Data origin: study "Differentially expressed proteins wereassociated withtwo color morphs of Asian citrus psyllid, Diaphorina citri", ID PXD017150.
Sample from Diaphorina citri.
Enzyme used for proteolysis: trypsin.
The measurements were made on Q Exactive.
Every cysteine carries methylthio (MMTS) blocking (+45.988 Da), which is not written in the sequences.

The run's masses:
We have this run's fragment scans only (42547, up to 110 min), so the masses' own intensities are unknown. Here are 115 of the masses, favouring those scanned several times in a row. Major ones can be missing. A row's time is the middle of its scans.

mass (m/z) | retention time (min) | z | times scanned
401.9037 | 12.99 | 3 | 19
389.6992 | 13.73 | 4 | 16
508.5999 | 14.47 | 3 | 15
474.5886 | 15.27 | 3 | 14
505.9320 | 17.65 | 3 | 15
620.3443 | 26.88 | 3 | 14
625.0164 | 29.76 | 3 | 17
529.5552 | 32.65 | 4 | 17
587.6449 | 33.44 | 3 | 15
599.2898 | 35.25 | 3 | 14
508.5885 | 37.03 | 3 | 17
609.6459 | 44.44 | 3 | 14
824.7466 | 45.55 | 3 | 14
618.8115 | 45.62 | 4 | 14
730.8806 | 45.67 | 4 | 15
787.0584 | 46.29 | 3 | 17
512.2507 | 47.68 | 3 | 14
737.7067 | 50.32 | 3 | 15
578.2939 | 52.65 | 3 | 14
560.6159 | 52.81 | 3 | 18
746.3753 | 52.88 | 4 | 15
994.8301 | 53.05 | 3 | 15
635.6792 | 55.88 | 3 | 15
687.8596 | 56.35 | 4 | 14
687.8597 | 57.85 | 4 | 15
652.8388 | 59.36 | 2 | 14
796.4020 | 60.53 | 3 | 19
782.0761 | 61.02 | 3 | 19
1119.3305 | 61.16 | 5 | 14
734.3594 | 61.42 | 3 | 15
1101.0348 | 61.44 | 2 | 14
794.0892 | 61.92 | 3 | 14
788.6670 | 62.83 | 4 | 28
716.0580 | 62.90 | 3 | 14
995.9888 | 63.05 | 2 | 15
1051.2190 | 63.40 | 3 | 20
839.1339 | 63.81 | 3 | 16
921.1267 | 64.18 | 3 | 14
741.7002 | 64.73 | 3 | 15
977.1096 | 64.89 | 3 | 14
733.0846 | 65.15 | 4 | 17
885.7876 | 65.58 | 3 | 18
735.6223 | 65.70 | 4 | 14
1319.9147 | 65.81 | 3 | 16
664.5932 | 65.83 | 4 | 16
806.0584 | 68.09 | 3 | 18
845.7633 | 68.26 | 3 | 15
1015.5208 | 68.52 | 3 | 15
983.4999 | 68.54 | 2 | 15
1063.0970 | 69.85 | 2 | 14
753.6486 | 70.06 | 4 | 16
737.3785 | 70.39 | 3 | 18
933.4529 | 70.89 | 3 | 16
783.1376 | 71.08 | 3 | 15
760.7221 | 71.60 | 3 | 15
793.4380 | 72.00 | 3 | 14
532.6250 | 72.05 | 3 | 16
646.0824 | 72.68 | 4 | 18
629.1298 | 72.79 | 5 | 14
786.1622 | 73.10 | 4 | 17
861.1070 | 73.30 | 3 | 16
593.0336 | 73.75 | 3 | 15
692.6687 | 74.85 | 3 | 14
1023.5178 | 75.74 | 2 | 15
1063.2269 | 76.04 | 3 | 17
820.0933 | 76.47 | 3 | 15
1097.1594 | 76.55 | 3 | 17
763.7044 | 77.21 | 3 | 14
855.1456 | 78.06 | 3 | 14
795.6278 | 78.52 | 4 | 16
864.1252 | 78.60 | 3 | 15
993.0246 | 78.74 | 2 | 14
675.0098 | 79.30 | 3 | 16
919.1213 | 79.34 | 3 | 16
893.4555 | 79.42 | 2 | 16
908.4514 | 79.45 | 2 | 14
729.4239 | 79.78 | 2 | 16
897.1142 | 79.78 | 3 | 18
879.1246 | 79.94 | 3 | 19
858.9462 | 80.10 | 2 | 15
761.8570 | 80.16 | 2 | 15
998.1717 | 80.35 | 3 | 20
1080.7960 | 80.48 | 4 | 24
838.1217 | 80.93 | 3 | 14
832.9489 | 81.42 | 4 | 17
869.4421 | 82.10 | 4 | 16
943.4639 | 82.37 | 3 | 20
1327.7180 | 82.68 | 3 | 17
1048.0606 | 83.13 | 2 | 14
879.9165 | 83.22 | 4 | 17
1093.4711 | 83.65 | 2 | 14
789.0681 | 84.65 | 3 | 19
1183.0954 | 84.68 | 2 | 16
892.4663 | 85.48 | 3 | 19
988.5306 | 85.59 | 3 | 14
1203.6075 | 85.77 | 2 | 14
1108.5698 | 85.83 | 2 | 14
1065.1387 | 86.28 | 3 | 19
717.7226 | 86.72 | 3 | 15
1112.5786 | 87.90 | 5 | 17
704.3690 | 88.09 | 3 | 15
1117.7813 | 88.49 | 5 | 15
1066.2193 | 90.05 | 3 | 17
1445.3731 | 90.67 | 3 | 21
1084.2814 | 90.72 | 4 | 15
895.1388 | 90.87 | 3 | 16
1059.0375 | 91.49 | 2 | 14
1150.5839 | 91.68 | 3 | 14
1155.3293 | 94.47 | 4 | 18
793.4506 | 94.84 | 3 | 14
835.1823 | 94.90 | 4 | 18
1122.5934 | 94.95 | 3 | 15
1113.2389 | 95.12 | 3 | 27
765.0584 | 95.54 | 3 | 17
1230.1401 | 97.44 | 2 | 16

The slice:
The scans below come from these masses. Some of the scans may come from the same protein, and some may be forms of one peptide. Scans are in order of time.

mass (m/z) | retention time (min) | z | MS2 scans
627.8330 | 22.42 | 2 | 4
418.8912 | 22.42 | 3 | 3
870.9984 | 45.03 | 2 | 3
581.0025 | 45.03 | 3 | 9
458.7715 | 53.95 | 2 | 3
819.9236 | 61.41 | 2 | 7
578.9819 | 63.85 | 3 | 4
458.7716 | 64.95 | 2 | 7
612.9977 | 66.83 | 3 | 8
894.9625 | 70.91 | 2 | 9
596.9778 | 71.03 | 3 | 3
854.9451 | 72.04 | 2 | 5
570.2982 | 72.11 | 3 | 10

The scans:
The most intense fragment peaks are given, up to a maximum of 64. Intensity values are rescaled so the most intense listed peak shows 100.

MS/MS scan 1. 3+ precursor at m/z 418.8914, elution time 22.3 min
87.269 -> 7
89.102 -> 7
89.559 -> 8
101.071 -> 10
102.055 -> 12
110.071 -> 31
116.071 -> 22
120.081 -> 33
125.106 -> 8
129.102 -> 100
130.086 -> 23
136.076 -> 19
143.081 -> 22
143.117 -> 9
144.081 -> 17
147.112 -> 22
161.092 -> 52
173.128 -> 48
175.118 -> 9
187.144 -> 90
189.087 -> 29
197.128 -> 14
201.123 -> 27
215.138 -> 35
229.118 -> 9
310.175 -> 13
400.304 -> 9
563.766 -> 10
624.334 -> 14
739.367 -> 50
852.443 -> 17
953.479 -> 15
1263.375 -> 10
Ions assigned: 147.11 -> y1 +K, 310.18 -> y2 +Y, 624.33 -> y5 +GEK, 739.37 -> y6 +D, 852.44 -> y7 +I, 953.48 -> y8 +T, 189.09 -> b2 +TS, 129.10 -> y1-H2O, 130.09 -> y1-NH3, 161.09 -> a2, 102.06 -> E immonium, 136.08 -> Y immonium
First choice: TSLTIDGEKYK [confident]
Protein: LOW QUALITY PROTEIN: apolipophorins-like (LOC103505251, A0A3Q0IJI9)

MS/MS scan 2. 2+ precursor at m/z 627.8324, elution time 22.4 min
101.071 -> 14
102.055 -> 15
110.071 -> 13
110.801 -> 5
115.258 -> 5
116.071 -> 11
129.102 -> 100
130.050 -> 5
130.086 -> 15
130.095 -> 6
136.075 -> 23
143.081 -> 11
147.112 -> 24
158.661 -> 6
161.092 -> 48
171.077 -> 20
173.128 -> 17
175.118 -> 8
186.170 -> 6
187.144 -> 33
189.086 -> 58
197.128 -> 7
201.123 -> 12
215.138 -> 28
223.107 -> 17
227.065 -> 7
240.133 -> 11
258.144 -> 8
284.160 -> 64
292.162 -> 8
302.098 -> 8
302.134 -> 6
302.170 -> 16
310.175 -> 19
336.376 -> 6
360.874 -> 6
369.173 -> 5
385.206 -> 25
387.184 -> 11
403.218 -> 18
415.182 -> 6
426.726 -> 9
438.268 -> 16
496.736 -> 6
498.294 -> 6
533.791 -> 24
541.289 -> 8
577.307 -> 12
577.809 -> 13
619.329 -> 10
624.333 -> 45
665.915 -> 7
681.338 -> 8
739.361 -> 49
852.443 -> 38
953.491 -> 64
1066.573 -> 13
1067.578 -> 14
The same neutral mass as scan 1, at another charge and at about the same time. The peaks in common include that scan's b2, y1, y2, y5, y6, y7 and y8.
Ions assigned: 147.11 -> y1 +K, 310.18 -> y2 +Y, 438.27 -> y3 +K, 624.33 -> y5 +GE, 739.36 -> y6 +D, 852.44 -> y7 +I, 426.73 -> y7++, 953.49 -> y8 +T, 1066.57 -> y9 +L, 533.79 -> y9++, 577.31 -> y10++ +S, 189.09 -> b2 +TS, 302.17 -> b3 +L, 403.22 -> b4 +T, 129.10 -> y1-H2O, 130.09 -> y1-NH3, 292.16 -> y2-H2O, 171.08 -> b2-H2O, 284.16 -> b3-H2O, 385.21 -> b4-H2O, 498.29 -> b5-H2O, 161.09 -> a2, 173.13 -> internal SL-CO, 187.14 -> internal LT-CO, 197.13 -> internal LT-H2O, 201.12 -> internal SL, 215.14 -> internal LT, 240.13 -> internal EK-H2O, 258.14 -> internal EK, 302.10 -> internal DGE, 387.18 -> internal TIDG, 415.18 -> internal IDGE, 102.06 -> E immonium, 136.08 -> Y immonium, 577.81 -> y10++ M+1, 1067.58 -> y9 M+1
First choice: TSLTIDGEKYK [confident]
Protein: LOW QUALITY PROTEIN: apolipophorins-like (LOC103505251, A0A3Q0IJI9)

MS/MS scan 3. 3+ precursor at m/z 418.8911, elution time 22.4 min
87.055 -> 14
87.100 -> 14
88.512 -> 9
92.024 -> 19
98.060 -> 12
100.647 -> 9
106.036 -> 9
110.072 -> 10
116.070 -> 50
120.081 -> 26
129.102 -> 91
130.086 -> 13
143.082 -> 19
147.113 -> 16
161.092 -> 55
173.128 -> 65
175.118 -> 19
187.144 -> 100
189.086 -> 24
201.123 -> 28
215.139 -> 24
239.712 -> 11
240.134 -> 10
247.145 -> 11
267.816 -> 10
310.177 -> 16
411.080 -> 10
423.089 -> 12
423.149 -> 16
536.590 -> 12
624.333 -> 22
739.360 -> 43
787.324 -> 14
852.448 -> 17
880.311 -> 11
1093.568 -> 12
The same precursor as scan 1 and at about the same time. Recurring here: scan 1's b2, y1, y2, y5, y6 and y7.
Ions assigned: 147.11 -> y1 +K, 310.18 -> y2 +Y, 624.33 -> y5 +GEK, 739.36 -> y6 +D, 852.45 -> y7 +I, 189.09 -> b2 +TS, 129.10 -> y1-H2O, 130.09 -> y1-NH3, 161.09 -> a2
First choice: TSLTIDGEKYK [confident]
Protein: LOW QUALITY PROTEIN: apolipophorins-like (LOC103505251, A0A3Q0IJI9)

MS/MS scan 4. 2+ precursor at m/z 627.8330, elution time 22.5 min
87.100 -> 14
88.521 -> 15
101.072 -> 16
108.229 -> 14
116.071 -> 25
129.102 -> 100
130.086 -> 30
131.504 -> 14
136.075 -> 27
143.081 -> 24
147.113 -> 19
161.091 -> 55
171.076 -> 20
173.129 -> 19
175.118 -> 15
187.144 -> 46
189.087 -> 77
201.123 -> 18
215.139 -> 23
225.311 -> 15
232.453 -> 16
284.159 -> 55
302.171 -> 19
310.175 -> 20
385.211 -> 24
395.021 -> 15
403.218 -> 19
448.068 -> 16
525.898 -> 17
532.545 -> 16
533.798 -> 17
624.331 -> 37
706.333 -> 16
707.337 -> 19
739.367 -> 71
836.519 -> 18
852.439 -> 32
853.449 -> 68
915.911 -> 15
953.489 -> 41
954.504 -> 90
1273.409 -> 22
The same neutral mass as scan 3, in a different charge state and at about the same time. Shared peaks include that scan's b2, y1, y2, y5, y6 and y7.
Ions assigned: 147.11 -> y1 +K, 310.18 -> y2 +Y, 624.33 -> y5 +GEK, 739.37 -> y6 +D, 852.44 -> y7 +I, 953.49 -> y8 +T, 533.80 -> y9++ +L, 189.09 -> b2 +TS, 302.17 -> b3 +L, 403.22 -> b4 +T, 129.10 -> y1-H2O, 130.09 -> y1-NH3, 171.08 -> b2-H2O, 284.16 -> b3-H2O, 385.21 -> b4-H2O, 161.09 -> a2, 173.13 -> internal SL-CO, 187.14 -> internal LT-CO, 201.12 -> internal SL, 215.14 -> internal LT, 136.08 -> Y immonium
First choice: TSLTIDGEKYK [confident]
Protein: LOW QUALITY PROTEIN: apolipophorins-like (LOC103505251, A0A3Q0IJI9)

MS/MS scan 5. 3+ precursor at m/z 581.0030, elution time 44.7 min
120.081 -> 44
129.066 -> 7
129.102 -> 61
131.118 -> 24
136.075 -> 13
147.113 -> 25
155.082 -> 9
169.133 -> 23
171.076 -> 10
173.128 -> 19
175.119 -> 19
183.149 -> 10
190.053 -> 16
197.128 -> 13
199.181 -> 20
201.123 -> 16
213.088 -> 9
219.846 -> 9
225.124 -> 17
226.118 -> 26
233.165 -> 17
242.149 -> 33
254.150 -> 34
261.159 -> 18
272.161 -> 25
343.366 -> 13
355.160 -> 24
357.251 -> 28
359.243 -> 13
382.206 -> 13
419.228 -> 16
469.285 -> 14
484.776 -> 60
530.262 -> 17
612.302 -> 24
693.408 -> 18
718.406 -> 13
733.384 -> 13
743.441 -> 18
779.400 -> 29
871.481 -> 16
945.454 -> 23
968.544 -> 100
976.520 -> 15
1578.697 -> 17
Ions assigned: 147.11 -> y1 +K, 357.25 -> y3 +PL, 743.44 -> y6 +EEK, 871.48 -> y7 +Q, 968.54 -> y8 +P, 484.78 -> y8++, 242.15 -> b2 +IQ, 129.10 -> y1-H2O, 225.12 -> b2-NH3, 382.21 -> b4-H2O, 254.15 -> internal ASL-H2O, 272.16 -> internal ASL, 355.16 -> internal PQE, 419.23 -> internal ASLF, 612.30 -> internal PQEEK, 120.08 -> F immonium
First choice: IQASLFLPQEEKPLK [probable]
Protein: LOW QUALITY PROTEIN: apolipophorins-like (LOC103505251, A0A3Q0IJI9)

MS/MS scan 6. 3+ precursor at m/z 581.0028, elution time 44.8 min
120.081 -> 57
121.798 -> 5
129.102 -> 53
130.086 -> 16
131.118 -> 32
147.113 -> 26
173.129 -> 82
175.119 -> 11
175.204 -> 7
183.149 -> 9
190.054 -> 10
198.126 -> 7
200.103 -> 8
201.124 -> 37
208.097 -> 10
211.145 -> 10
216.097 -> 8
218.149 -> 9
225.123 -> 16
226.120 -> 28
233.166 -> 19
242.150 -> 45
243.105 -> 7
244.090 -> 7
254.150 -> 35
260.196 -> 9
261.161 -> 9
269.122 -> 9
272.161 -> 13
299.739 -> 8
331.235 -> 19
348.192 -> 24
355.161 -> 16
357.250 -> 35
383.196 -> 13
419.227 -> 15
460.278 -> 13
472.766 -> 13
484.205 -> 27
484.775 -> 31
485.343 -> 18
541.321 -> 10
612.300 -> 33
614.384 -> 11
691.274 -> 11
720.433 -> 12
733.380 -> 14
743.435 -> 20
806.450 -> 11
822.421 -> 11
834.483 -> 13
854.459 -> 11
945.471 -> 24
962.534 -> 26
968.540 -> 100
The same precursor as scan 5 and at about the same time. The peaks in common include scan 5's b2, y1, y3, y6, y8 and y8++.
Ions assigned: 147.11 -> y1 +K, 260.20 -> y2 +L, 357.25 -> y3 +P, 485.34 -> y4 +K, 614.38 -> y5 +E, 743.44 -> y6 +E, 968.54 -> y8 +PQ, 484.78 -> y8++, 541.32 -> y9++ +L, 242.15 -> b2 +IQ, 129.10 -> y1-H2O, 130.09 -> y1-NH3, 854.46 -> y7-NH3, 225.12 -> b2-NH3, 383.20 -> b4-NH3, 254.15 -> internal ASL-H2O, 272.16 -> internal ASL, 348.19 -> internal SLF, 355.16 -> internal PQE, 419.23 -> internal ASLF, 484.21 -> internal PQEE, 612.30 -> internal PQEEK, 120.08 -> F immonium
First choice: IQASLFLPQEEKPLK [confident]
Protein: LOW QUALITY PROTEIN: apolipophorins-like (LOC103505251, A0A3Q0IJI9)

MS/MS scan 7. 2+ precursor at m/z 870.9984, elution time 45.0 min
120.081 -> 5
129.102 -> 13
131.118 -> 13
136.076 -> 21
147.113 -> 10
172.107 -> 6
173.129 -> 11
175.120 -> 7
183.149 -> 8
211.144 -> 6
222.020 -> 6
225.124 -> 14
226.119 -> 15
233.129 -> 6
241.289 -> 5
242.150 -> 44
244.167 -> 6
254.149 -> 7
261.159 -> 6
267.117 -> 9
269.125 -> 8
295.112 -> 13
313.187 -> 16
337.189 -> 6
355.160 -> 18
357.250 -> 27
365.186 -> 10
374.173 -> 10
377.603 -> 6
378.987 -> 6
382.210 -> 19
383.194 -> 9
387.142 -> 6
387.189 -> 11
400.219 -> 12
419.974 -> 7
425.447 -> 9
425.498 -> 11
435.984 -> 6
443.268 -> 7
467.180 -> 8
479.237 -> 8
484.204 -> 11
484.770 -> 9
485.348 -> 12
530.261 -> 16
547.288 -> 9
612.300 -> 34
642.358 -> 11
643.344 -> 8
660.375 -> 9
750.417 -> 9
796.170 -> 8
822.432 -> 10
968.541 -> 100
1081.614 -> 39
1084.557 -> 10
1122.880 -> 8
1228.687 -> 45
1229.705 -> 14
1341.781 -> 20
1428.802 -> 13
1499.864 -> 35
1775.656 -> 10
The same neutral mass as scan 6, at another charge and at about the same time. Shared peaks include that scan's b2, y1, y3, y4, y8 and y8++.
Ions assigned: 147.11 -> y1 +K, 357.25 -> y3 +PL, 485.35 -> y4 +K, 968.54 -> y8, 484.77 -> y8++, 1081.61 -> y9 +L, 1228.69 -> y10 +F, 1341.78 -> y11 +L, 1428.80 -> y12 +S, 1499.86 -> y13 +A, 750.42 -> y13++, 242.15 -> b2 +IQ, 313.19 -> b3 +A, 400.22 -> b4 +S, 660.38 -> b6 +LF, 129.10 -> y1-H2O, 225.12 -> b2-NH3, 382.21 -> b4-H2O, 383.19 -> b4-NH3, 642.36 -> b6-H2O, 643.34 -> b6-NH3, 183.15 -> internal LP-CO, 211.14 -> internal LP, 226.12 -> internal PQ, 261.16 -> internal LF, 355.16 -> internal PQE, 387.19 -> internal EEK, 484.20 -> internal PQEE, 612.30 -> internal PQEEK, 120.08 -> F immonium
First choice: IQASLFLPQEEKPLK [confident]
Protein: LOW QUALITY PROTEIN: apolipophorins-like (LOC103505251, A0A3Q0IJI9)

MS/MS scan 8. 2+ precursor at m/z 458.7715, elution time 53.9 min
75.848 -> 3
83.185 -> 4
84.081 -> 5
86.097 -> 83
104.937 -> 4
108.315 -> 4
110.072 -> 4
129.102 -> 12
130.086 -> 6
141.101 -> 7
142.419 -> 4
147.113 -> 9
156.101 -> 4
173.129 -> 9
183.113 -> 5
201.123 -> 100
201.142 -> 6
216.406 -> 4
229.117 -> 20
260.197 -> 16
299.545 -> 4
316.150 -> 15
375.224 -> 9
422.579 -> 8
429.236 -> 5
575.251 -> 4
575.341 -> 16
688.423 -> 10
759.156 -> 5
Ions assigned: 147.11 -> y1 +K, 260.20 -> y2 +L, 575.34 -> y5 +SDL, 688.42 -> y6 +L, 229.12 -> b2 +LD, 429.24 -> b4 +LS, 129.10 -> y1-H2O, 130.09 -> y1-NH3, 201.12 -> a2, 316.15 -> internal DLS, 84.08 -> K-NH3 immonium, 86.10 -> L/I immonium
First choice: LDLSDLLK [probable]
Protein: LOW QUALITY PROTEIN: apolipophorins-like (LOC103505251, A0A3Q0IJI9)

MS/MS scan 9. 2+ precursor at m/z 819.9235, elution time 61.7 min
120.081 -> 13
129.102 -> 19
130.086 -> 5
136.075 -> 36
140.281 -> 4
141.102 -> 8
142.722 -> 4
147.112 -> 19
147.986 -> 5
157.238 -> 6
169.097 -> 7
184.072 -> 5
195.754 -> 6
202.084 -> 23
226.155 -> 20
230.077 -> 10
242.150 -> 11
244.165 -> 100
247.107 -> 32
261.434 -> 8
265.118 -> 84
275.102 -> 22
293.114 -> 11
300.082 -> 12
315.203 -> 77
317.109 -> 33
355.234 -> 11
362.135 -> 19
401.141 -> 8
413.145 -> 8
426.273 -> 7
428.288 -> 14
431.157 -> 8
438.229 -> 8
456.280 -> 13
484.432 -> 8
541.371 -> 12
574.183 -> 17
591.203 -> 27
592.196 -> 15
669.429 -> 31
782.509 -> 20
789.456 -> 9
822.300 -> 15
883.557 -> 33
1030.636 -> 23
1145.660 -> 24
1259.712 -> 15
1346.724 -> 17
Ions assigned: 147.11 -> y1 +K, 244.17 -> y2 +P, 315.20 -> y3 +A, 428.29 -> y4 +L, 541.37 -> y5 +L, 669.43 -> y6 +Q, 782.51 -> y7 +I, 883.56 -> y8 +T, 1030.64 -> y9 +F, 1145.66 -> y10 +D, 1259.71 -> y11 +N, 1346.72 -> y12 +S, 293.11 -> b2 +EY, 129.10 -> y1-H2O, 130.09 -> y1-NH3, 226.16 -> y2-H2O, 275.10 -> b2-H2O, 362.14 -> b3-H2O, 591.20 -> b5-H2O, 592.20 -> b5-NH3, 265.12 -> a2, 141.10 -> internal AP-CO, 169.10 -> internal AP, 184.07 -> internal SN-H2O, 202.08 -> internal SN, 230.08 -> internal ND, 242.15 -> internal IQ, 317.11 -> internal SND, 355.23 -> internal IQL, 426.27 -> internal QLLA, 456.28 -> internal TIQL, 120.08 -> F immonium, 136.08 -> Y immonium
First choice: EYSNDFTIQLLAPK [confident]
Protein: LOW QUALITY PROTEIN: apolipophorins-like (LOC103505251, A0A3Q0IJI9)

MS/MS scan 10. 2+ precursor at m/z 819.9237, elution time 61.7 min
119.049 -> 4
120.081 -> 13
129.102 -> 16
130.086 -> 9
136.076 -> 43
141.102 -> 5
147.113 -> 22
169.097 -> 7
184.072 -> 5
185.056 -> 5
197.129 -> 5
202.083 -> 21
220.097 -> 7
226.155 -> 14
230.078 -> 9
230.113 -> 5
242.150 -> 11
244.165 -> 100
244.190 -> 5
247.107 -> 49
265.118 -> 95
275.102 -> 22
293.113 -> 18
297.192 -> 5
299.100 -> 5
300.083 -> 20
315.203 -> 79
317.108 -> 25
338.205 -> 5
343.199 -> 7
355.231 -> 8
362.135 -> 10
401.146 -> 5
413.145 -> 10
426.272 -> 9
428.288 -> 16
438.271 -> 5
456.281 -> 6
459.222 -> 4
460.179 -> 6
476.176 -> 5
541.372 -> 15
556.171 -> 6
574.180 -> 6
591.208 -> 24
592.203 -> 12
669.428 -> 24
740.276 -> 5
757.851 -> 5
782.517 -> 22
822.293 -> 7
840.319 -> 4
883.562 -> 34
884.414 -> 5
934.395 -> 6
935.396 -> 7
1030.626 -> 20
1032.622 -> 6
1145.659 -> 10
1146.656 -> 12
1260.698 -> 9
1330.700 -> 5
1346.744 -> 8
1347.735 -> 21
Same precursor as scan 9 and at about the same time. Recurring here: scan 9's y4, y5, y6, y7, y8, y9, y10 and y12.
Ions assigned: 147.11 -> y1 +K, 244.17 -> y2 +P, 315.20 -> y3 +A, 428.29 -> y4 +L, 541.37 -> y5 +L, 669.43 -> y6 +Q, 782.52 -> y7 +I, 883.56 -> y8 +T, 1030.63 -> y9 +F, 1145.66 -> y10 +D, 1346.74 -> y12 +SN, 293.11 -> b2 +EY, 129.10 -> y1-H2O, 130.09 -> y1-NH3, 226.16 -> y2-H2O, 297.19 -> y3-H2O, 275.10 -> b2-H2O, 362.14 -> b3-H2O, 476.18 -> b4-H2O, 591.21 -> b5-H2O, 265.12 -> a2, 141.10 -> internal AP-CO, 169.10 -> internal AP, 184.07 -> internal SN-H2O, 202.08 -> internal SN, 230.08 -> internal ND, 242.15 -> internal IQ, 299.10 -> internal SND-H2O, 317.11 -> internal SND, 343.20 -> internal TIQ, 355.23 -> internal IQL, 426.27 -> internal QLLA, 456.28 -> internal TIQL, 120.08 -> F immonium, 136.08 -> Y immonium, 1146.66 -> y10 M+1
First choice: EYSNDFTIQLLAPK [confident]
Protein: LOW QUALITY PROTEIN: apolipophorins-like (LOC103505251, A0A3Q0IJI9)

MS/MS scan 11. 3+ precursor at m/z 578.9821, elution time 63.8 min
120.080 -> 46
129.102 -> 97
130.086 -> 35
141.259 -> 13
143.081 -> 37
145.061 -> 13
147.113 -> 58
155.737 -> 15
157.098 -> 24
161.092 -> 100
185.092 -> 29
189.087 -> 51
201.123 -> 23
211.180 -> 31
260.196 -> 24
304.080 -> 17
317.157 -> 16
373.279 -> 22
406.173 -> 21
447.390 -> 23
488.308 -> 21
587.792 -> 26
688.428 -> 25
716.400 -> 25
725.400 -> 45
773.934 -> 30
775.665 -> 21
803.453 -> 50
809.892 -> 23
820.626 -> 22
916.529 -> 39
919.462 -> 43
Against scan 8, this peptide measures about 818.40 Da heavier. The peaks in common include that scan's y1, y2 and y6.
Ions assigned: 147.11 -> y1 +K, 260.20 -> y2 +L, 373.28 -> y3 +L, 488.31 -> y4 +D, 688.43 -> y6 +LS, 803.45 -> y7 +D, 916.53 -> y8 +L, 725.40 -> y13++, 773.93 -> y14++ +P, 189.09 -> b2 +TS, 129.10 -> y1-H2O, 130.09 -> y1-NH3, 716.40 -> y13-H2O++, 161.09 -> a2, 145.06 -> internal SG, 157.10 -> internal SP-CO, 185.09 -> internal SP, 201.12 -> internal LS, 406.17 -> internal SGNF, 120.08 -> F immonium
First choice: TSPSGNFKLDLSDLLK [confident]
Protein: LOW QUALITY PROTEIN: apolipophorins-like (LOC103505251, A0A3Q0IJI9)

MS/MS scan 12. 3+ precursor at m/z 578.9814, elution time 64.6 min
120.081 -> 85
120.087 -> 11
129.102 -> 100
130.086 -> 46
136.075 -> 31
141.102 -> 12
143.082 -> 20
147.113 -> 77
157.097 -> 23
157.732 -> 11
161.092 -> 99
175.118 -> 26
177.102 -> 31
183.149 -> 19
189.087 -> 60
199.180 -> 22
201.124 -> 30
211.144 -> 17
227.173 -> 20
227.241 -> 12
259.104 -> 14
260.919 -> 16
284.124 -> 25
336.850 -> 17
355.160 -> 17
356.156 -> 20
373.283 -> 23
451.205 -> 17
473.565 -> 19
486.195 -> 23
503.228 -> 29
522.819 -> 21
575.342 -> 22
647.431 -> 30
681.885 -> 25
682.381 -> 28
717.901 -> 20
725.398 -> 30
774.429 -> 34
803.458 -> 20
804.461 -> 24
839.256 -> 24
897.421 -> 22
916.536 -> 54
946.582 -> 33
The same precursor as scan 11. Recurring here: that scan's b2, y1, y3, y7, y8 and y13++.
Ions assigned: 147.11 -> y1 +K, 373.28 -> y3 +LL, 575.34 -> y5 +SD, 803.46 -> y7 +DL, 916.54 -> y8 +L, 522.82 -> y9++ +K, 681.89 -> y12++ +GNF, 725.40 -> y13++ +S, 189.09 -> b2 +TS, 129.10 -> y1-H2O, 130.09 -> y1-NH3, 355.16 -> b4-H2O, 161.09 -> a2, 199.18 -> internal LL-CO, 201.12 -> internal LS, 227.17 -> internal LL, 259.10 -> internal SGN, 356.16 -> internal PSGN, 503.23 -> internal PSGNF, 120.08 -> F immonium, 682.38 -> y12++ M+1
First choice: TSPSGNFKLDLSDLLK [confident]
Protein: LOW QUALITY PROTEIN: apolipophorins-like (LOC103505251, A0A3Q0IJI9)

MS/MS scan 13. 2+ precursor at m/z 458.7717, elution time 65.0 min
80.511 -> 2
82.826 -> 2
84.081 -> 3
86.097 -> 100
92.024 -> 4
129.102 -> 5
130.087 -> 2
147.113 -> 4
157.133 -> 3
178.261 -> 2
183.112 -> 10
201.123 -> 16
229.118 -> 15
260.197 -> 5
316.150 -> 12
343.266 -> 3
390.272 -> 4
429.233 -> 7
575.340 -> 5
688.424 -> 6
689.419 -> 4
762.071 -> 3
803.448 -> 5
Same precursor as scan 8, but 11 min later. The peaks in common include that scan's b2, b4, y1, y2, y5 and y6.
Ions assigned: 147.11 -> y1 +K, 260.20 -> y2 +L, 575.34 -> y5 +SDL, 688.42 -> y6 +L, 803.45 -> y7 +D, 229.12 -> b2 +LD, 429.23 -> b4 +LS, 129.10 -> y1-H2O, 130.09 -> y1-NH3, 201.12 -> a2, 316.15 -> internal DLS, 84.08 -> K-NH3 immonium, 86.10 -> L/I immonium
First choice: LDLSDLLK [confident]
Protein: LOW QUALITY PROTEIN: apolipophorins-like (LOC103505251, A0A3Q0IJI9)

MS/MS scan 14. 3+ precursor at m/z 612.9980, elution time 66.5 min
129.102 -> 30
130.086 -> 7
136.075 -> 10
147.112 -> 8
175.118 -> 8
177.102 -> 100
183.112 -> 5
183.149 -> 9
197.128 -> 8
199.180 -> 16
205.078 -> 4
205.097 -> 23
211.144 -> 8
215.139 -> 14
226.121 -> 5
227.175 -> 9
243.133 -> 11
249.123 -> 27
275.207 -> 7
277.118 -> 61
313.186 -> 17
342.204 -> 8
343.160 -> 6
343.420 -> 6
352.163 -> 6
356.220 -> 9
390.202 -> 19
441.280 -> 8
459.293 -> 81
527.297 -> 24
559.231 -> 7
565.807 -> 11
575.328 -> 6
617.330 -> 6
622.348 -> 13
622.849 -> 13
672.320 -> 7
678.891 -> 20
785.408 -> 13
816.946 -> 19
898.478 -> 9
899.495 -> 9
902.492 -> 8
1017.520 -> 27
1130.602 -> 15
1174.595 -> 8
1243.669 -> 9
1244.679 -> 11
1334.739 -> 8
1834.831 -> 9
Ions assigned: 147.11 -> y1 +K, 275.21 -> y2 +K, 459.29 -> y4 +PS, 902.49 -> y8, 1017.52 -> y9 +D, 1130.60 -> y10 +L, 565.81 -> y10++, 622.35 -> y11++ +L, 678.89 -> y12++ +I, 816.95 -> y14++ +FE, 205.10 -> b2 +GF, 352.16 -> b3 +F, 129.10 -> y1-H2O, 130.09 -> y1-NH3, 441.28 -> y4-H2O, 177.10 -> a2, 199.18 -> internal IL-CO, 215.14 -> internal EI-CO, 227.18 -> internal IL, 243.13 -> internal EI, 249.12 -> internal FE-CO, 277.12 -> internal FE, 313.19 -> internal PSK, 342.20 -> internal LLD, 356.22 -> internal EIL, 390.20 -> internal FEI, 622.85 -> y11++ M+1
First choice: GFFEILLDAEKDPSKK [confident]
Protein: LOW QUALITY PROTEIN: apolipophorins-like (LOC103505251, A0A3Q0IJI9)

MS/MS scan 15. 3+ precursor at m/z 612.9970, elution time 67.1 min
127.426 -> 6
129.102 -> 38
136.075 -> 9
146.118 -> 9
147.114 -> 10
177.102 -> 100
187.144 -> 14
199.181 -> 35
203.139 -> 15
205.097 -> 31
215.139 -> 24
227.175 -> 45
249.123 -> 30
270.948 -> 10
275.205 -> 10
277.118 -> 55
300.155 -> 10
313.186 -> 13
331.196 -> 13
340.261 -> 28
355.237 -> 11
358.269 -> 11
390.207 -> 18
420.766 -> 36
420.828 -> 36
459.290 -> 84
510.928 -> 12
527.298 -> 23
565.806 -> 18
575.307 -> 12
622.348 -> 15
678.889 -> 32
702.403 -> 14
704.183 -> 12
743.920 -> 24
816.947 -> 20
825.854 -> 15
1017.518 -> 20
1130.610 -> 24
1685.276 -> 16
The same precursor as scan 14. The peaks in common include that scan's y2, y4, y9, y10, y10++, y11++, y12++ and y14++.
Ions assigned: 147.11 -> y1 +K, 275.21 -> y2 +K, 459.29 -> y4 +PS, 702.40 -> y6 +KD, 1017.52 -> y9 +DAE, 1130.61 -> y10 +L, 565.81 -> y10++, 622.35 -> y11++ +L, 678.89 -> y12++ +I, 816.95 -> y14++ +FE, 205.10 -> b2 +GF, 129.10 -> y1-H2O, 177.10 -> a2, 300.16 -> internal LDA, 313.19 -> internal PSK, 340.26 -> internal ILL
First choice: GFFEILLDAEKDPSKK [confident]
Protein: LOW QUALITY PROTEIN: apolipophorins-like (LOC103505251, A0A3Q0IJI9)

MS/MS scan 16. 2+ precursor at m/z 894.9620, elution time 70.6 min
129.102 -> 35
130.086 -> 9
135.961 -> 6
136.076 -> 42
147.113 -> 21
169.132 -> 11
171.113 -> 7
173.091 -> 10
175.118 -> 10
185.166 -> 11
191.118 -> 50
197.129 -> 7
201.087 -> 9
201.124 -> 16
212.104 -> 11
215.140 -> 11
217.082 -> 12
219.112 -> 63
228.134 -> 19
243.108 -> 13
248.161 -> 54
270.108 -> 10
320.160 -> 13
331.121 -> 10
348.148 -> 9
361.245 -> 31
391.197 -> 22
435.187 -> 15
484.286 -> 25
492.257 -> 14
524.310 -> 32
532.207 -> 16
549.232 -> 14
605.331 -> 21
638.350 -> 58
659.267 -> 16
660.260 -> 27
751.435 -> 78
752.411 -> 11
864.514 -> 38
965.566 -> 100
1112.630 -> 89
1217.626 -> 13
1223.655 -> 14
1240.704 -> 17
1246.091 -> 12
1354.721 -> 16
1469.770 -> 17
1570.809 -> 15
Ions assigned: 147.11 -> y1 +K, 248.16 -> y2 +T, 361.25 -> y3 +I, 524.31 -> y4 +Y, 638.35 -> y5 +N, 751.44 -> y6 +L, 864.51 -> y7 +L, 965.57 -> y8 +T, 1112.63 -> y9 +F, 1240.70 -> y10 +Q, 1354.72 -> y11 +N, 1469.77 -> y12 +D, 1570.81 -> y13 +T, 219.11 -> b2 +FA, 320.16 -> b3 +T, 435.19 -> b4 +D, 549.23 -> b5 +N, 129.10 -> y1-H2O, 130.09 -> y1-NH3, 1223.66 -> y10-NH3, 532.21 -> b5-NH3, 660.26 -> b6-NH3, 191.12 -> a2, 173.09 -> internal AT, 197.13 -> internal TL-H2O, 215.14 -> internal TL, 217.08 -> internal TD, 228.13 -> internal LN, 243.11 -> internal NQ, 391.20 -> internal LNY, 136.08 -> Y immonium
First choice: FATDNQFTLLNYITK [confident]
Protein: LOW QUALITY PROTEIN: apolipophorins-like (LOC103505251, A0A3Q0IJI9)

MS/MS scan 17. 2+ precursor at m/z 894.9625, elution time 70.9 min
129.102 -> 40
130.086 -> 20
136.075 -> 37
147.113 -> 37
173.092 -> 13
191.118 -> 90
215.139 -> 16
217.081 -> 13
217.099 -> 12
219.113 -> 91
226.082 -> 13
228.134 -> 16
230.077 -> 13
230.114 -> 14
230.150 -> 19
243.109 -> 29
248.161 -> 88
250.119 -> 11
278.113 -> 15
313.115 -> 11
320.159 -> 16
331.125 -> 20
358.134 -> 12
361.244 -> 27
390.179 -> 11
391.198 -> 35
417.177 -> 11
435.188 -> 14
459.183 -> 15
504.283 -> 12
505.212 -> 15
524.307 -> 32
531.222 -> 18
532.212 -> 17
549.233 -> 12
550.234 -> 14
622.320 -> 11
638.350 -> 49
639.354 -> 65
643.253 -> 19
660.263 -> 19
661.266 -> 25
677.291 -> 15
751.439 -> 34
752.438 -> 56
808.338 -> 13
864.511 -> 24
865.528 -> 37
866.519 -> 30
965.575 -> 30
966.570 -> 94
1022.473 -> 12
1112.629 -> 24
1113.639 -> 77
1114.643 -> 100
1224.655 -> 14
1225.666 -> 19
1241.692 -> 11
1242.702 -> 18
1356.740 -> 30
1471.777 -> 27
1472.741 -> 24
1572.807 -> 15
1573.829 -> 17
The same precursor as scan 16 and at about the same time. Shared peaks include that scan's y2, y3, y4, y5, y6, y7, y8 and y9.
Ions assigned: 147.11 -> y1 +K, 248.16 -> y2 +T, 361.24 -> y3 +I, 524.31 -> y4 +Y, 638.35 -> y5 +N, 751.44 -> y6 +L, 864.51 -> y7 +L, 965.58 -> y8 +T, 1112.63 -> y9 +F, 219.11 -> b2 +FA, 320.16 -> b3 +T, 435.19 -> b4 +D, 549.23 -> b5 +N, 677.29 -> b6 +Q, 129.10 -> y1-H2O, 130.09 -> y1-NH3, 230.15 -> y2-H2O, 417.18 -> b4-H2O, 531.22 -> b5-H2O, 532.21 -> b5-NH3, 660.26 -> b6-NH3, 191.12 -> a2, 173.09 -> internal AT, 215.14 -> internal TL, 217.08 -> internal TD, 228.13 -> internal LN, 230.08 -> internal DN, 243.11 -> internal NQ, 250.12 -> internal NY-CO, 278.11 -> internal NY, 313.12 -> internal TDN-H2O, 331.13 -> internal TDN, 358.13 -> internal DNQ, 390.18 -> internal NQF, 391.20 -> internal LNY, 459.18 -> internal TDNQ, 504.28 -> internal LLNY, 136.08 -> Y immonium
First choice: FATDNQFTLLNYITK [confident]
Protein: LOW QUALITY PROTEIN: apolipophorins-like (LOC103505251, A0A3Q0IJI9)

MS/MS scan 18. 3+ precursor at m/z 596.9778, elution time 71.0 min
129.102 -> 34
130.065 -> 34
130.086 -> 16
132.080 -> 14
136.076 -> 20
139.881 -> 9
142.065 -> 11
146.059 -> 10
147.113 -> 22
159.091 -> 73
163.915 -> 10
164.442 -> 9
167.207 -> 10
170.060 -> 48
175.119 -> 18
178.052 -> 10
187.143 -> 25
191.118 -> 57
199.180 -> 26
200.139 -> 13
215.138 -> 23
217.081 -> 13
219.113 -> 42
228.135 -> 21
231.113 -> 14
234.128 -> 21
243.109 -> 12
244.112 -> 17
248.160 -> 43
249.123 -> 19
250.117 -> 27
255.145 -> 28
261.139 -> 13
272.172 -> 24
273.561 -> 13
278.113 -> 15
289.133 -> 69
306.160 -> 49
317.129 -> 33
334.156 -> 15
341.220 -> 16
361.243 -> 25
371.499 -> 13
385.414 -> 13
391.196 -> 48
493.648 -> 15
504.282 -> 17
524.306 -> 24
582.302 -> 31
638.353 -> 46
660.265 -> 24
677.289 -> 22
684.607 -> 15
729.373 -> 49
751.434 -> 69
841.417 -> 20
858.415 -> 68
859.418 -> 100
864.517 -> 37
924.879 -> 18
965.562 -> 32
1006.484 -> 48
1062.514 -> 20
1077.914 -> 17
The same neutral mass as scan 17, at another charge and at about the same time. The peaks in common include that scan's y1, y2, y3, y4, y5, y6, y7 and y8.
Ions assigned: 147.11 -> y1 +K, 248.16 -> y2 +T, 361.24 -> y3 +I, 524.31 -> y4 +Y, 638.35 -> y5 +N, 751.43 -> y6 +L, 864.52 -> y7 +L, 965.56 -> y8 +T, 219.11 -> b2 +FA, 677.29 -> b6, 129.10 -> y1-H2O, 130.09 -> y1-NH3, 660.27 -> b6-NH3, 191.12 -> a2, 341.22 -> internal LLN, 391.20 -> internal LNY, 504.28 -> internal LLNY, 136.08 -> Y immonium
First choice: FATDNQFTLLNYITK [confident]
Protein: LOW QUALITY PROTEIN: apolipophorins-like (LOC103505251, A0A3Q0IJI9)

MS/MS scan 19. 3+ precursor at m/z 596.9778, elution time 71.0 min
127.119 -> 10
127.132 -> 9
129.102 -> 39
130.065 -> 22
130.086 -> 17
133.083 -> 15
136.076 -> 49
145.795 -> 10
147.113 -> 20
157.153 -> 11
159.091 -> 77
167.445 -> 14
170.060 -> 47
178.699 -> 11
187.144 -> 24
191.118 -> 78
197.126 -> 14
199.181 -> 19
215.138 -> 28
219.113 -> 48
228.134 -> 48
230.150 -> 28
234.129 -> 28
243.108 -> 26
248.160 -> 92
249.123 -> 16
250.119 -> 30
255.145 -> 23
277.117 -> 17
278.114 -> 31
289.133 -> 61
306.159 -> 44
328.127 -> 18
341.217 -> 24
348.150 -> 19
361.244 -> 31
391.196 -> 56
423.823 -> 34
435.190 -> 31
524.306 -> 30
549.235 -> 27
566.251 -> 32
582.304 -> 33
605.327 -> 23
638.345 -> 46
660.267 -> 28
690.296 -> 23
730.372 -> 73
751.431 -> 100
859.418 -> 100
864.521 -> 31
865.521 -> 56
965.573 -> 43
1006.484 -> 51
The same precursor as scan 18 and at about the same time. The peaks in common include scan 18's y1, y2, y3, y4, y5, y6, y7 and y8.
Ions assigned: 147.11 -> y1 +K, 248.16 -> y2 +T, 361.24 -> y3 +I, 524.31 -> y4 +Y, 638.35 -> y5 +N, 751.43 -> y6 +L, 864.52 -> y7 +L, 965.57 -> y8 +T, 219.11 -> b2 +FA, 435.19 -> b4 +TD, 549.24 -> b5 +N, 129.10 -> y1-H2O, 130.09 -> y1-NH3, 230.15 -> y2-H2O, 660.27 -> b6-NH3, 191.12 -> a2, 341.22 -> internal LLN, 391.20 -> internal LNY, 136.08 -> Y immonium
First choice: FATDNQFTLLNYITK [confident]
Protein: LOW QUALITY PROTEIN: apolipophorins-like (LOC103505251, A0A3Q0IJI9)

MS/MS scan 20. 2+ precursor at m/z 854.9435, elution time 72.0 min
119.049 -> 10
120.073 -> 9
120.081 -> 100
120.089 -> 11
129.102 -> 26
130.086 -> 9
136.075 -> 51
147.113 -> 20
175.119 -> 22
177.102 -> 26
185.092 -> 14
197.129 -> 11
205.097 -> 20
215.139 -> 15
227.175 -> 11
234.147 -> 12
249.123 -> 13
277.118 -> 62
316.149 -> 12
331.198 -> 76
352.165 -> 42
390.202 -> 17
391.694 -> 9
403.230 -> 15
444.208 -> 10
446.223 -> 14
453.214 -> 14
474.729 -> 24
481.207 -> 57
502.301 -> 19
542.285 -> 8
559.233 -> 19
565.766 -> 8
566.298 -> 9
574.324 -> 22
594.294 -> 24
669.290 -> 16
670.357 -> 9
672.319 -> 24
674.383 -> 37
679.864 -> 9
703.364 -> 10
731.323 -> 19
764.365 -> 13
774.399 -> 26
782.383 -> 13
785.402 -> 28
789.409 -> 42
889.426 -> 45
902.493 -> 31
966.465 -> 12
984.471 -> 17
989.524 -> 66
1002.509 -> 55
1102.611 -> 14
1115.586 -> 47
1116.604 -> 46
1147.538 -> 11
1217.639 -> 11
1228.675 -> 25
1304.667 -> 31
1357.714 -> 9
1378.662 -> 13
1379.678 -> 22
Relative to scan 15, the neutral mass is about 128.10 Da lighter. Recurring here: scan 15's b2 and y1. Shifted by that mass: that scan's y4 to 331.20 (y3 here), y9 to 889.43 (y8 here), y10 to 1002.51 (y9 here).
Ions assigned: 147.11 -> y1 +K, 234.15 -> y2 +S, 331.20 -> y3 +P, 446.22 -> y4 +D, 574.32 -> y5 +K, 703.36 -> y6 +E, 774.40 -> y7 +A, 889.43 -> y8 +D, 1002.51 -> y9 +L, 1115.59 -> y10 +L, 1228.68 -> y11 +I, 1357.71 -> y12 +E, 205.10 -> b2 +GF, 352.17 -> b3 +F, 481.21 -> b4 +E, 594.29 -> b5 +I, 129.10 -> y1-H2O, 130.09 -> y1-NH3, 670.36 -> y12-H2O++, 177.10 -> a2, 453.21 -> a4, 566.30 -> a5, 185.09 -> internal PS, 227.18 -> internal IL, 249.12 -> internal FE-CO, 277.12 -> internal FE, 390.20 -> internal FEI, 444.21 -> internal DAEK, 120.08 -> F immonium
First choice: GFFEILLDAEKDPSK [confident]
Protein: LOW QUALITY PROTEIN: apolipophorins-like (LOC103505251, A0A3Q0IJI9)

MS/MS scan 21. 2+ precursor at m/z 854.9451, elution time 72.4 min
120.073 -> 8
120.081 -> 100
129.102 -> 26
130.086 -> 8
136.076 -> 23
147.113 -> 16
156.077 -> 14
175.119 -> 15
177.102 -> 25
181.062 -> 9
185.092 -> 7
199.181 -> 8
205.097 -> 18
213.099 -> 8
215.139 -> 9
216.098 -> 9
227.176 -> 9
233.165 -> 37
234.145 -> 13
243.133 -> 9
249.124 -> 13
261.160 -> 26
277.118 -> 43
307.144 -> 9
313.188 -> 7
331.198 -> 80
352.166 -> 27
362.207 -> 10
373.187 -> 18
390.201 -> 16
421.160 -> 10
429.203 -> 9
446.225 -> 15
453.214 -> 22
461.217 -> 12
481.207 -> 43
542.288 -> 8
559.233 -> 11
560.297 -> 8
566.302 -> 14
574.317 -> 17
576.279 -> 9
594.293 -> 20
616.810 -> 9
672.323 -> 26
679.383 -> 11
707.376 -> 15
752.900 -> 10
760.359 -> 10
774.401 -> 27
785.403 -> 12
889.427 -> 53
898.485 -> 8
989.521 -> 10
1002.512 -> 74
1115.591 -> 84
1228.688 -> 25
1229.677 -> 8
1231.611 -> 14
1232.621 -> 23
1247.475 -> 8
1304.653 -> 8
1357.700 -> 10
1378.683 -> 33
The same precursor as scan 20 and at about the same time. Recurring here: that scan's y3, y4, y5, y7, y8, y9, y10 and y11.
Ions assigned: 147.11 -> y1 +K, 234.15 -> y2 +S, 331.20 -> y3 +P, 446.23 -> y4 +D, 574.32 -> y5 +K, 774.40 -> y7 +AE, 889.43 -> y8 +D, 1002.51 -> y9 +L, 1115.59 -> y10 +L, 1228.69 -> y11 +I, 752.90 -> y13++ +FE, 205.10 -> b2 +GF, 352.17 -> b3 +F, 481.21 -> b4 +E, 594.29 -> b5 +I, 707.38 -> b6 +L, 1378.68 -> b12, 129.10 -> y1-H2O, 130.09 -> y1-NH3, 313.19 -> y3-H2O, 429.20 -> y4-NH3, 576.28 -> b5-H2O, 177.10 -> a2, 453.21 -> a4, 679.38 -> a6, 185.09 -> internal PS, 199.18 -> internal IL-CO, 215.14 -> internal EI-CO, 227.18 -> internal IL, 243.13 -> internal EI, 249.12 -> internal FE-CO, 277.12 -> internal FE, 390.20 -> internal FEI, 120.08 -> F immonium
First choice: GFFEILLDAEKDPSK [confident]
Protein: LOW QUALITY PROTEIN: apolipophorins-like (LOC103505251, A0A3Q0IJI9)

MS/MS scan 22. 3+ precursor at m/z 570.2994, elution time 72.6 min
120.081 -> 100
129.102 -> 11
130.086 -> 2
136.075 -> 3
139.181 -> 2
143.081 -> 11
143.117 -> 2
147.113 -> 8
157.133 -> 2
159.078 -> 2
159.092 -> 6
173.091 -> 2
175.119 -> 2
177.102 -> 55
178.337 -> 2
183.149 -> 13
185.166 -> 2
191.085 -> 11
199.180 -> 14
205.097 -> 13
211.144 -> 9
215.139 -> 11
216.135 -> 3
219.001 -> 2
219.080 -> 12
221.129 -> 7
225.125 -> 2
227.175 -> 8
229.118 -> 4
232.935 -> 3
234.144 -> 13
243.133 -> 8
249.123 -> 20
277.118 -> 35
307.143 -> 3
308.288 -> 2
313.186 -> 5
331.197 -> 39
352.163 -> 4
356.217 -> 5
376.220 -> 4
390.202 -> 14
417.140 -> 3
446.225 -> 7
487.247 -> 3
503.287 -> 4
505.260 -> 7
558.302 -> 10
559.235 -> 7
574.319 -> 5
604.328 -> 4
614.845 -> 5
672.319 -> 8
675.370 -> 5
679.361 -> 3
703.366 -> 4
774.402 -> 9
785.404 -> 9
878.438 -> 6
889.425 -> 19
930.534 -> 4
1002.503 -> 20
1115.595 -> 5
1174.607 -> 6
The same neutral mass as scan 21, in a different charge state and at about the same time. Recurring here: scan 21's y2, y3, y4, y5, y7, y8, y9 and y10.
Ions assigned: 147.11 -> y1 +K, 234.14 -> y2 +S, 331.20 -> y3 +P, 446.23 -> y4 +D, 574.32 -> y5 +K, 703.37 -> y6 +E, 774.40 -> y7 +A, 889.43 -> y8 +D, 1002.50 -> y9 +L, 1115.60 -> y10 +L, 558.30 -> y10++, 614.85 -> y11++ +I, 679.36 -> y12++ +E, 205.10 -> b2 +GF, 352.16 -> b3 +F, 129.10 -> y1-H2O, 130.09 -> y1-NH3, 216.14 -> y2-H2O, 313.19 -> y3-H2O, 177.10 -> a2, 199.18 -> internal IL-CO, 215.14 -> internal EI-CO, 225.13 -> internal EI-H2O, 227.18 -> internal IL, 229.12 -> internal LD, 243.13 -> internal EI, 249.12 -> internal FE-CO, 277.12 -> internal FE, 356.22 -> internal EIL, 390.20 -> internal FEI, 503.29 -> internal FEIL, 120.08 -> F immonium
First choice: GFFEILLDAEKDPSK [confident]
Protein: LOW QUALITY PROTEIN: apolipophorins-like (LOC103505251, A0A3Q0IJI9)

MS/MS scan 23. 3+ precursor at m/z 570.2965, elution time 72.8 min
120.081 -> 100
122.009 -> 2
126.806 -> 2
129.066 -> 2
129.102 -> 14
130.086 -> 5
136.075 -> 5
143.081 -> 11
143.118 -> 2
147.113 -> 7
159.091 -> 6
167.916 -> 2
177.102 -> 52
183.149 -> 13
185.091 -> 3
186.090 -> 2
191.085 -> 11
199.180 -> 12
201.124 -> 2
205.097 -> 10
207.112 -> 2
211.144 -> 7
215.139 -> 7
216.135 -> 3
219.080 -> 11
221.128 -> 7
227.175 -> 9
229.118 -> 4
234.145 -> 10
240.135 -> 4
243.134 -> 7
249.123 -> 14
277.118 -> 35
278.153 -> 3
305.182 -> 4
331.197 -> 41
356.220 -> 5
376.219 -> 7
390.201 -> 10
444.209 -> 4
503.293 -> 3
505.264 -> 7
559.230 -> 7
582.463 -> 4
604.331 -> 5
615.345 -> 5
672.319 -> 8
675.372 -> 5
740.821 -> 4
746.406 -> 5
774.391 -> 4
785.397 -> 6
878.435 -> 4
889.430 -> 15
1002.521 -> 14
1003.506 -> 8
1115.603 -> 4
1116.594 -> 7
Same neutral mass as scan 20, in a different charge state. The peaks in common include that scan's b2, y1, y2, y3, y7, y8, y9 and y10.
Ions assigned: 147.11 -> y1 +K, 234.15 -> y2 +S, 331.20 -> y3 +P, 774.39 -> y7, 889.43 -> y8 +D, 1002.52 -> y9 +L, 1115.60 -> y10 +L, 205.10 -> b2 +GF, 129.10 -> y1-H2O, 130.09 -> y1-NH3, 216.14 -> y2-H2O, 177.10 -> a2, 185.09 -> internal PS, 199.18 -> internal IL-CO, 201.12 -> internal LD-CO, 215.14 -> internal EI-CO, 227.18 -> internal IL, 229.12 -> internal LD, 243.13 -> internal EI, 249.12 -> internal FE-CO, 277.12 -> internal FE, 356.22 -> internal EIL, 390.20 -> internal FEI, 444.21 -> internal DAEK, 120.08 -> F immonium
First choice: GFFEILLDAEKDPSK [confident]
Protein: LOW QUALITY PROTEIN: apolipophorins-like (LOC103505251, A0A3Q0IJI9)

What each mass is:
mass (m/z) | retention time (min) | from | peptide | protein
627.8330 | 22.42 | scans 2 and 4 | TSLTIDGEKYK | LOW QUALITY PROTEIN: apolipophorins-like (A0A3Q0IJI9)
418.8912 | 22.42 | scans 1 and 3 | TSLTIDGEKYK | LOW QUALITY PROTEIN: apolipophorins-like (A0A3Q0IJI9)
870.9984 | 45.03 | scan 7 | IQASLFLPQEEKPLK | LOW QUALITY PROTEIN: apolipophorins-like (A0A3Q0IJI9)
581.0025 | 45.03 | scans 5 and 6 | IQASLFLPQEEKPLK | LOW QUALITY PROTEIN: apolipophorins-like (A0A3Q0IJI9)
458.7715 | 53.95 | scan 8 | LDLSDLLK | LOW QUALITY PROTEIN: apolipophorins-like (A0A3Q0IJI9)
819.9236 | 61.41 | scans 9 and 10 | EYSNDFTIQLLAPK | LOW QUALITY PROTEIN: apolipophorins-like (A0A3Q0IJI9)
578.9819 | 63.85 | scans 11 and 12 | TSPSGNFKLDLSDLLK | LOW QUALITY PROTEIN: apolipophorins-like (A0A3Q0IJI9)
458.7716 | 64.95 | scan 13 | LDLSDLLK | LOW QUALITY PROTEIN: apolipophorins-like (A0A3Q0IJI9)
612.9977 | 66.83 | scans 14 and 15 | GFFEILLDAEKDPSKK | LOW QUALITY PROTEIN: apolipophorins-like (A0A3Q0IJI9)
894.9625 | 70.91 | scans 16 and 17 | FATDNQFTLLNYITK | LOW QUALITY PROTEIN: apolipophorins-like (A0A3Q0IJI9)
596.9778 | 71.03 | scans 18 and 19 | FATDNQFTLLNYITK | LOW QUALITY PROTEIN: apolipophorins-like (A0A3Q0IJI9)
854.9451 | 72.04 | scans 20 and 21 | GFFEILLDAEKDPSK | LOW QUALITY PROTEIN: apolipophorins-like (A0A3Q0IJI9)
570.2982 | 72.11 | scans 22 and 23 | GFFEILLDAEKDPSK | LOW QUALITY PROTEIN: apolipophorins-like (A0A3Q0IJI9)

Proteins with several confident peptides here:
- Scans 1, 2, 3, 4, 5, 6, 7, 8, 9, 10, 11, 12, 13, 14, 15, 16, 17, 18, 19, 20, 21, 22 and 23: 8 peptides of LOW QUALITY PROTEIN: apolipophorins-like (LOC103505251, A0A3Q0IJI9). These scans cover residues 1033-1047, 1084-1099, 1111-1124, 1133-1159 and 1177-1191 of its 3116 residues.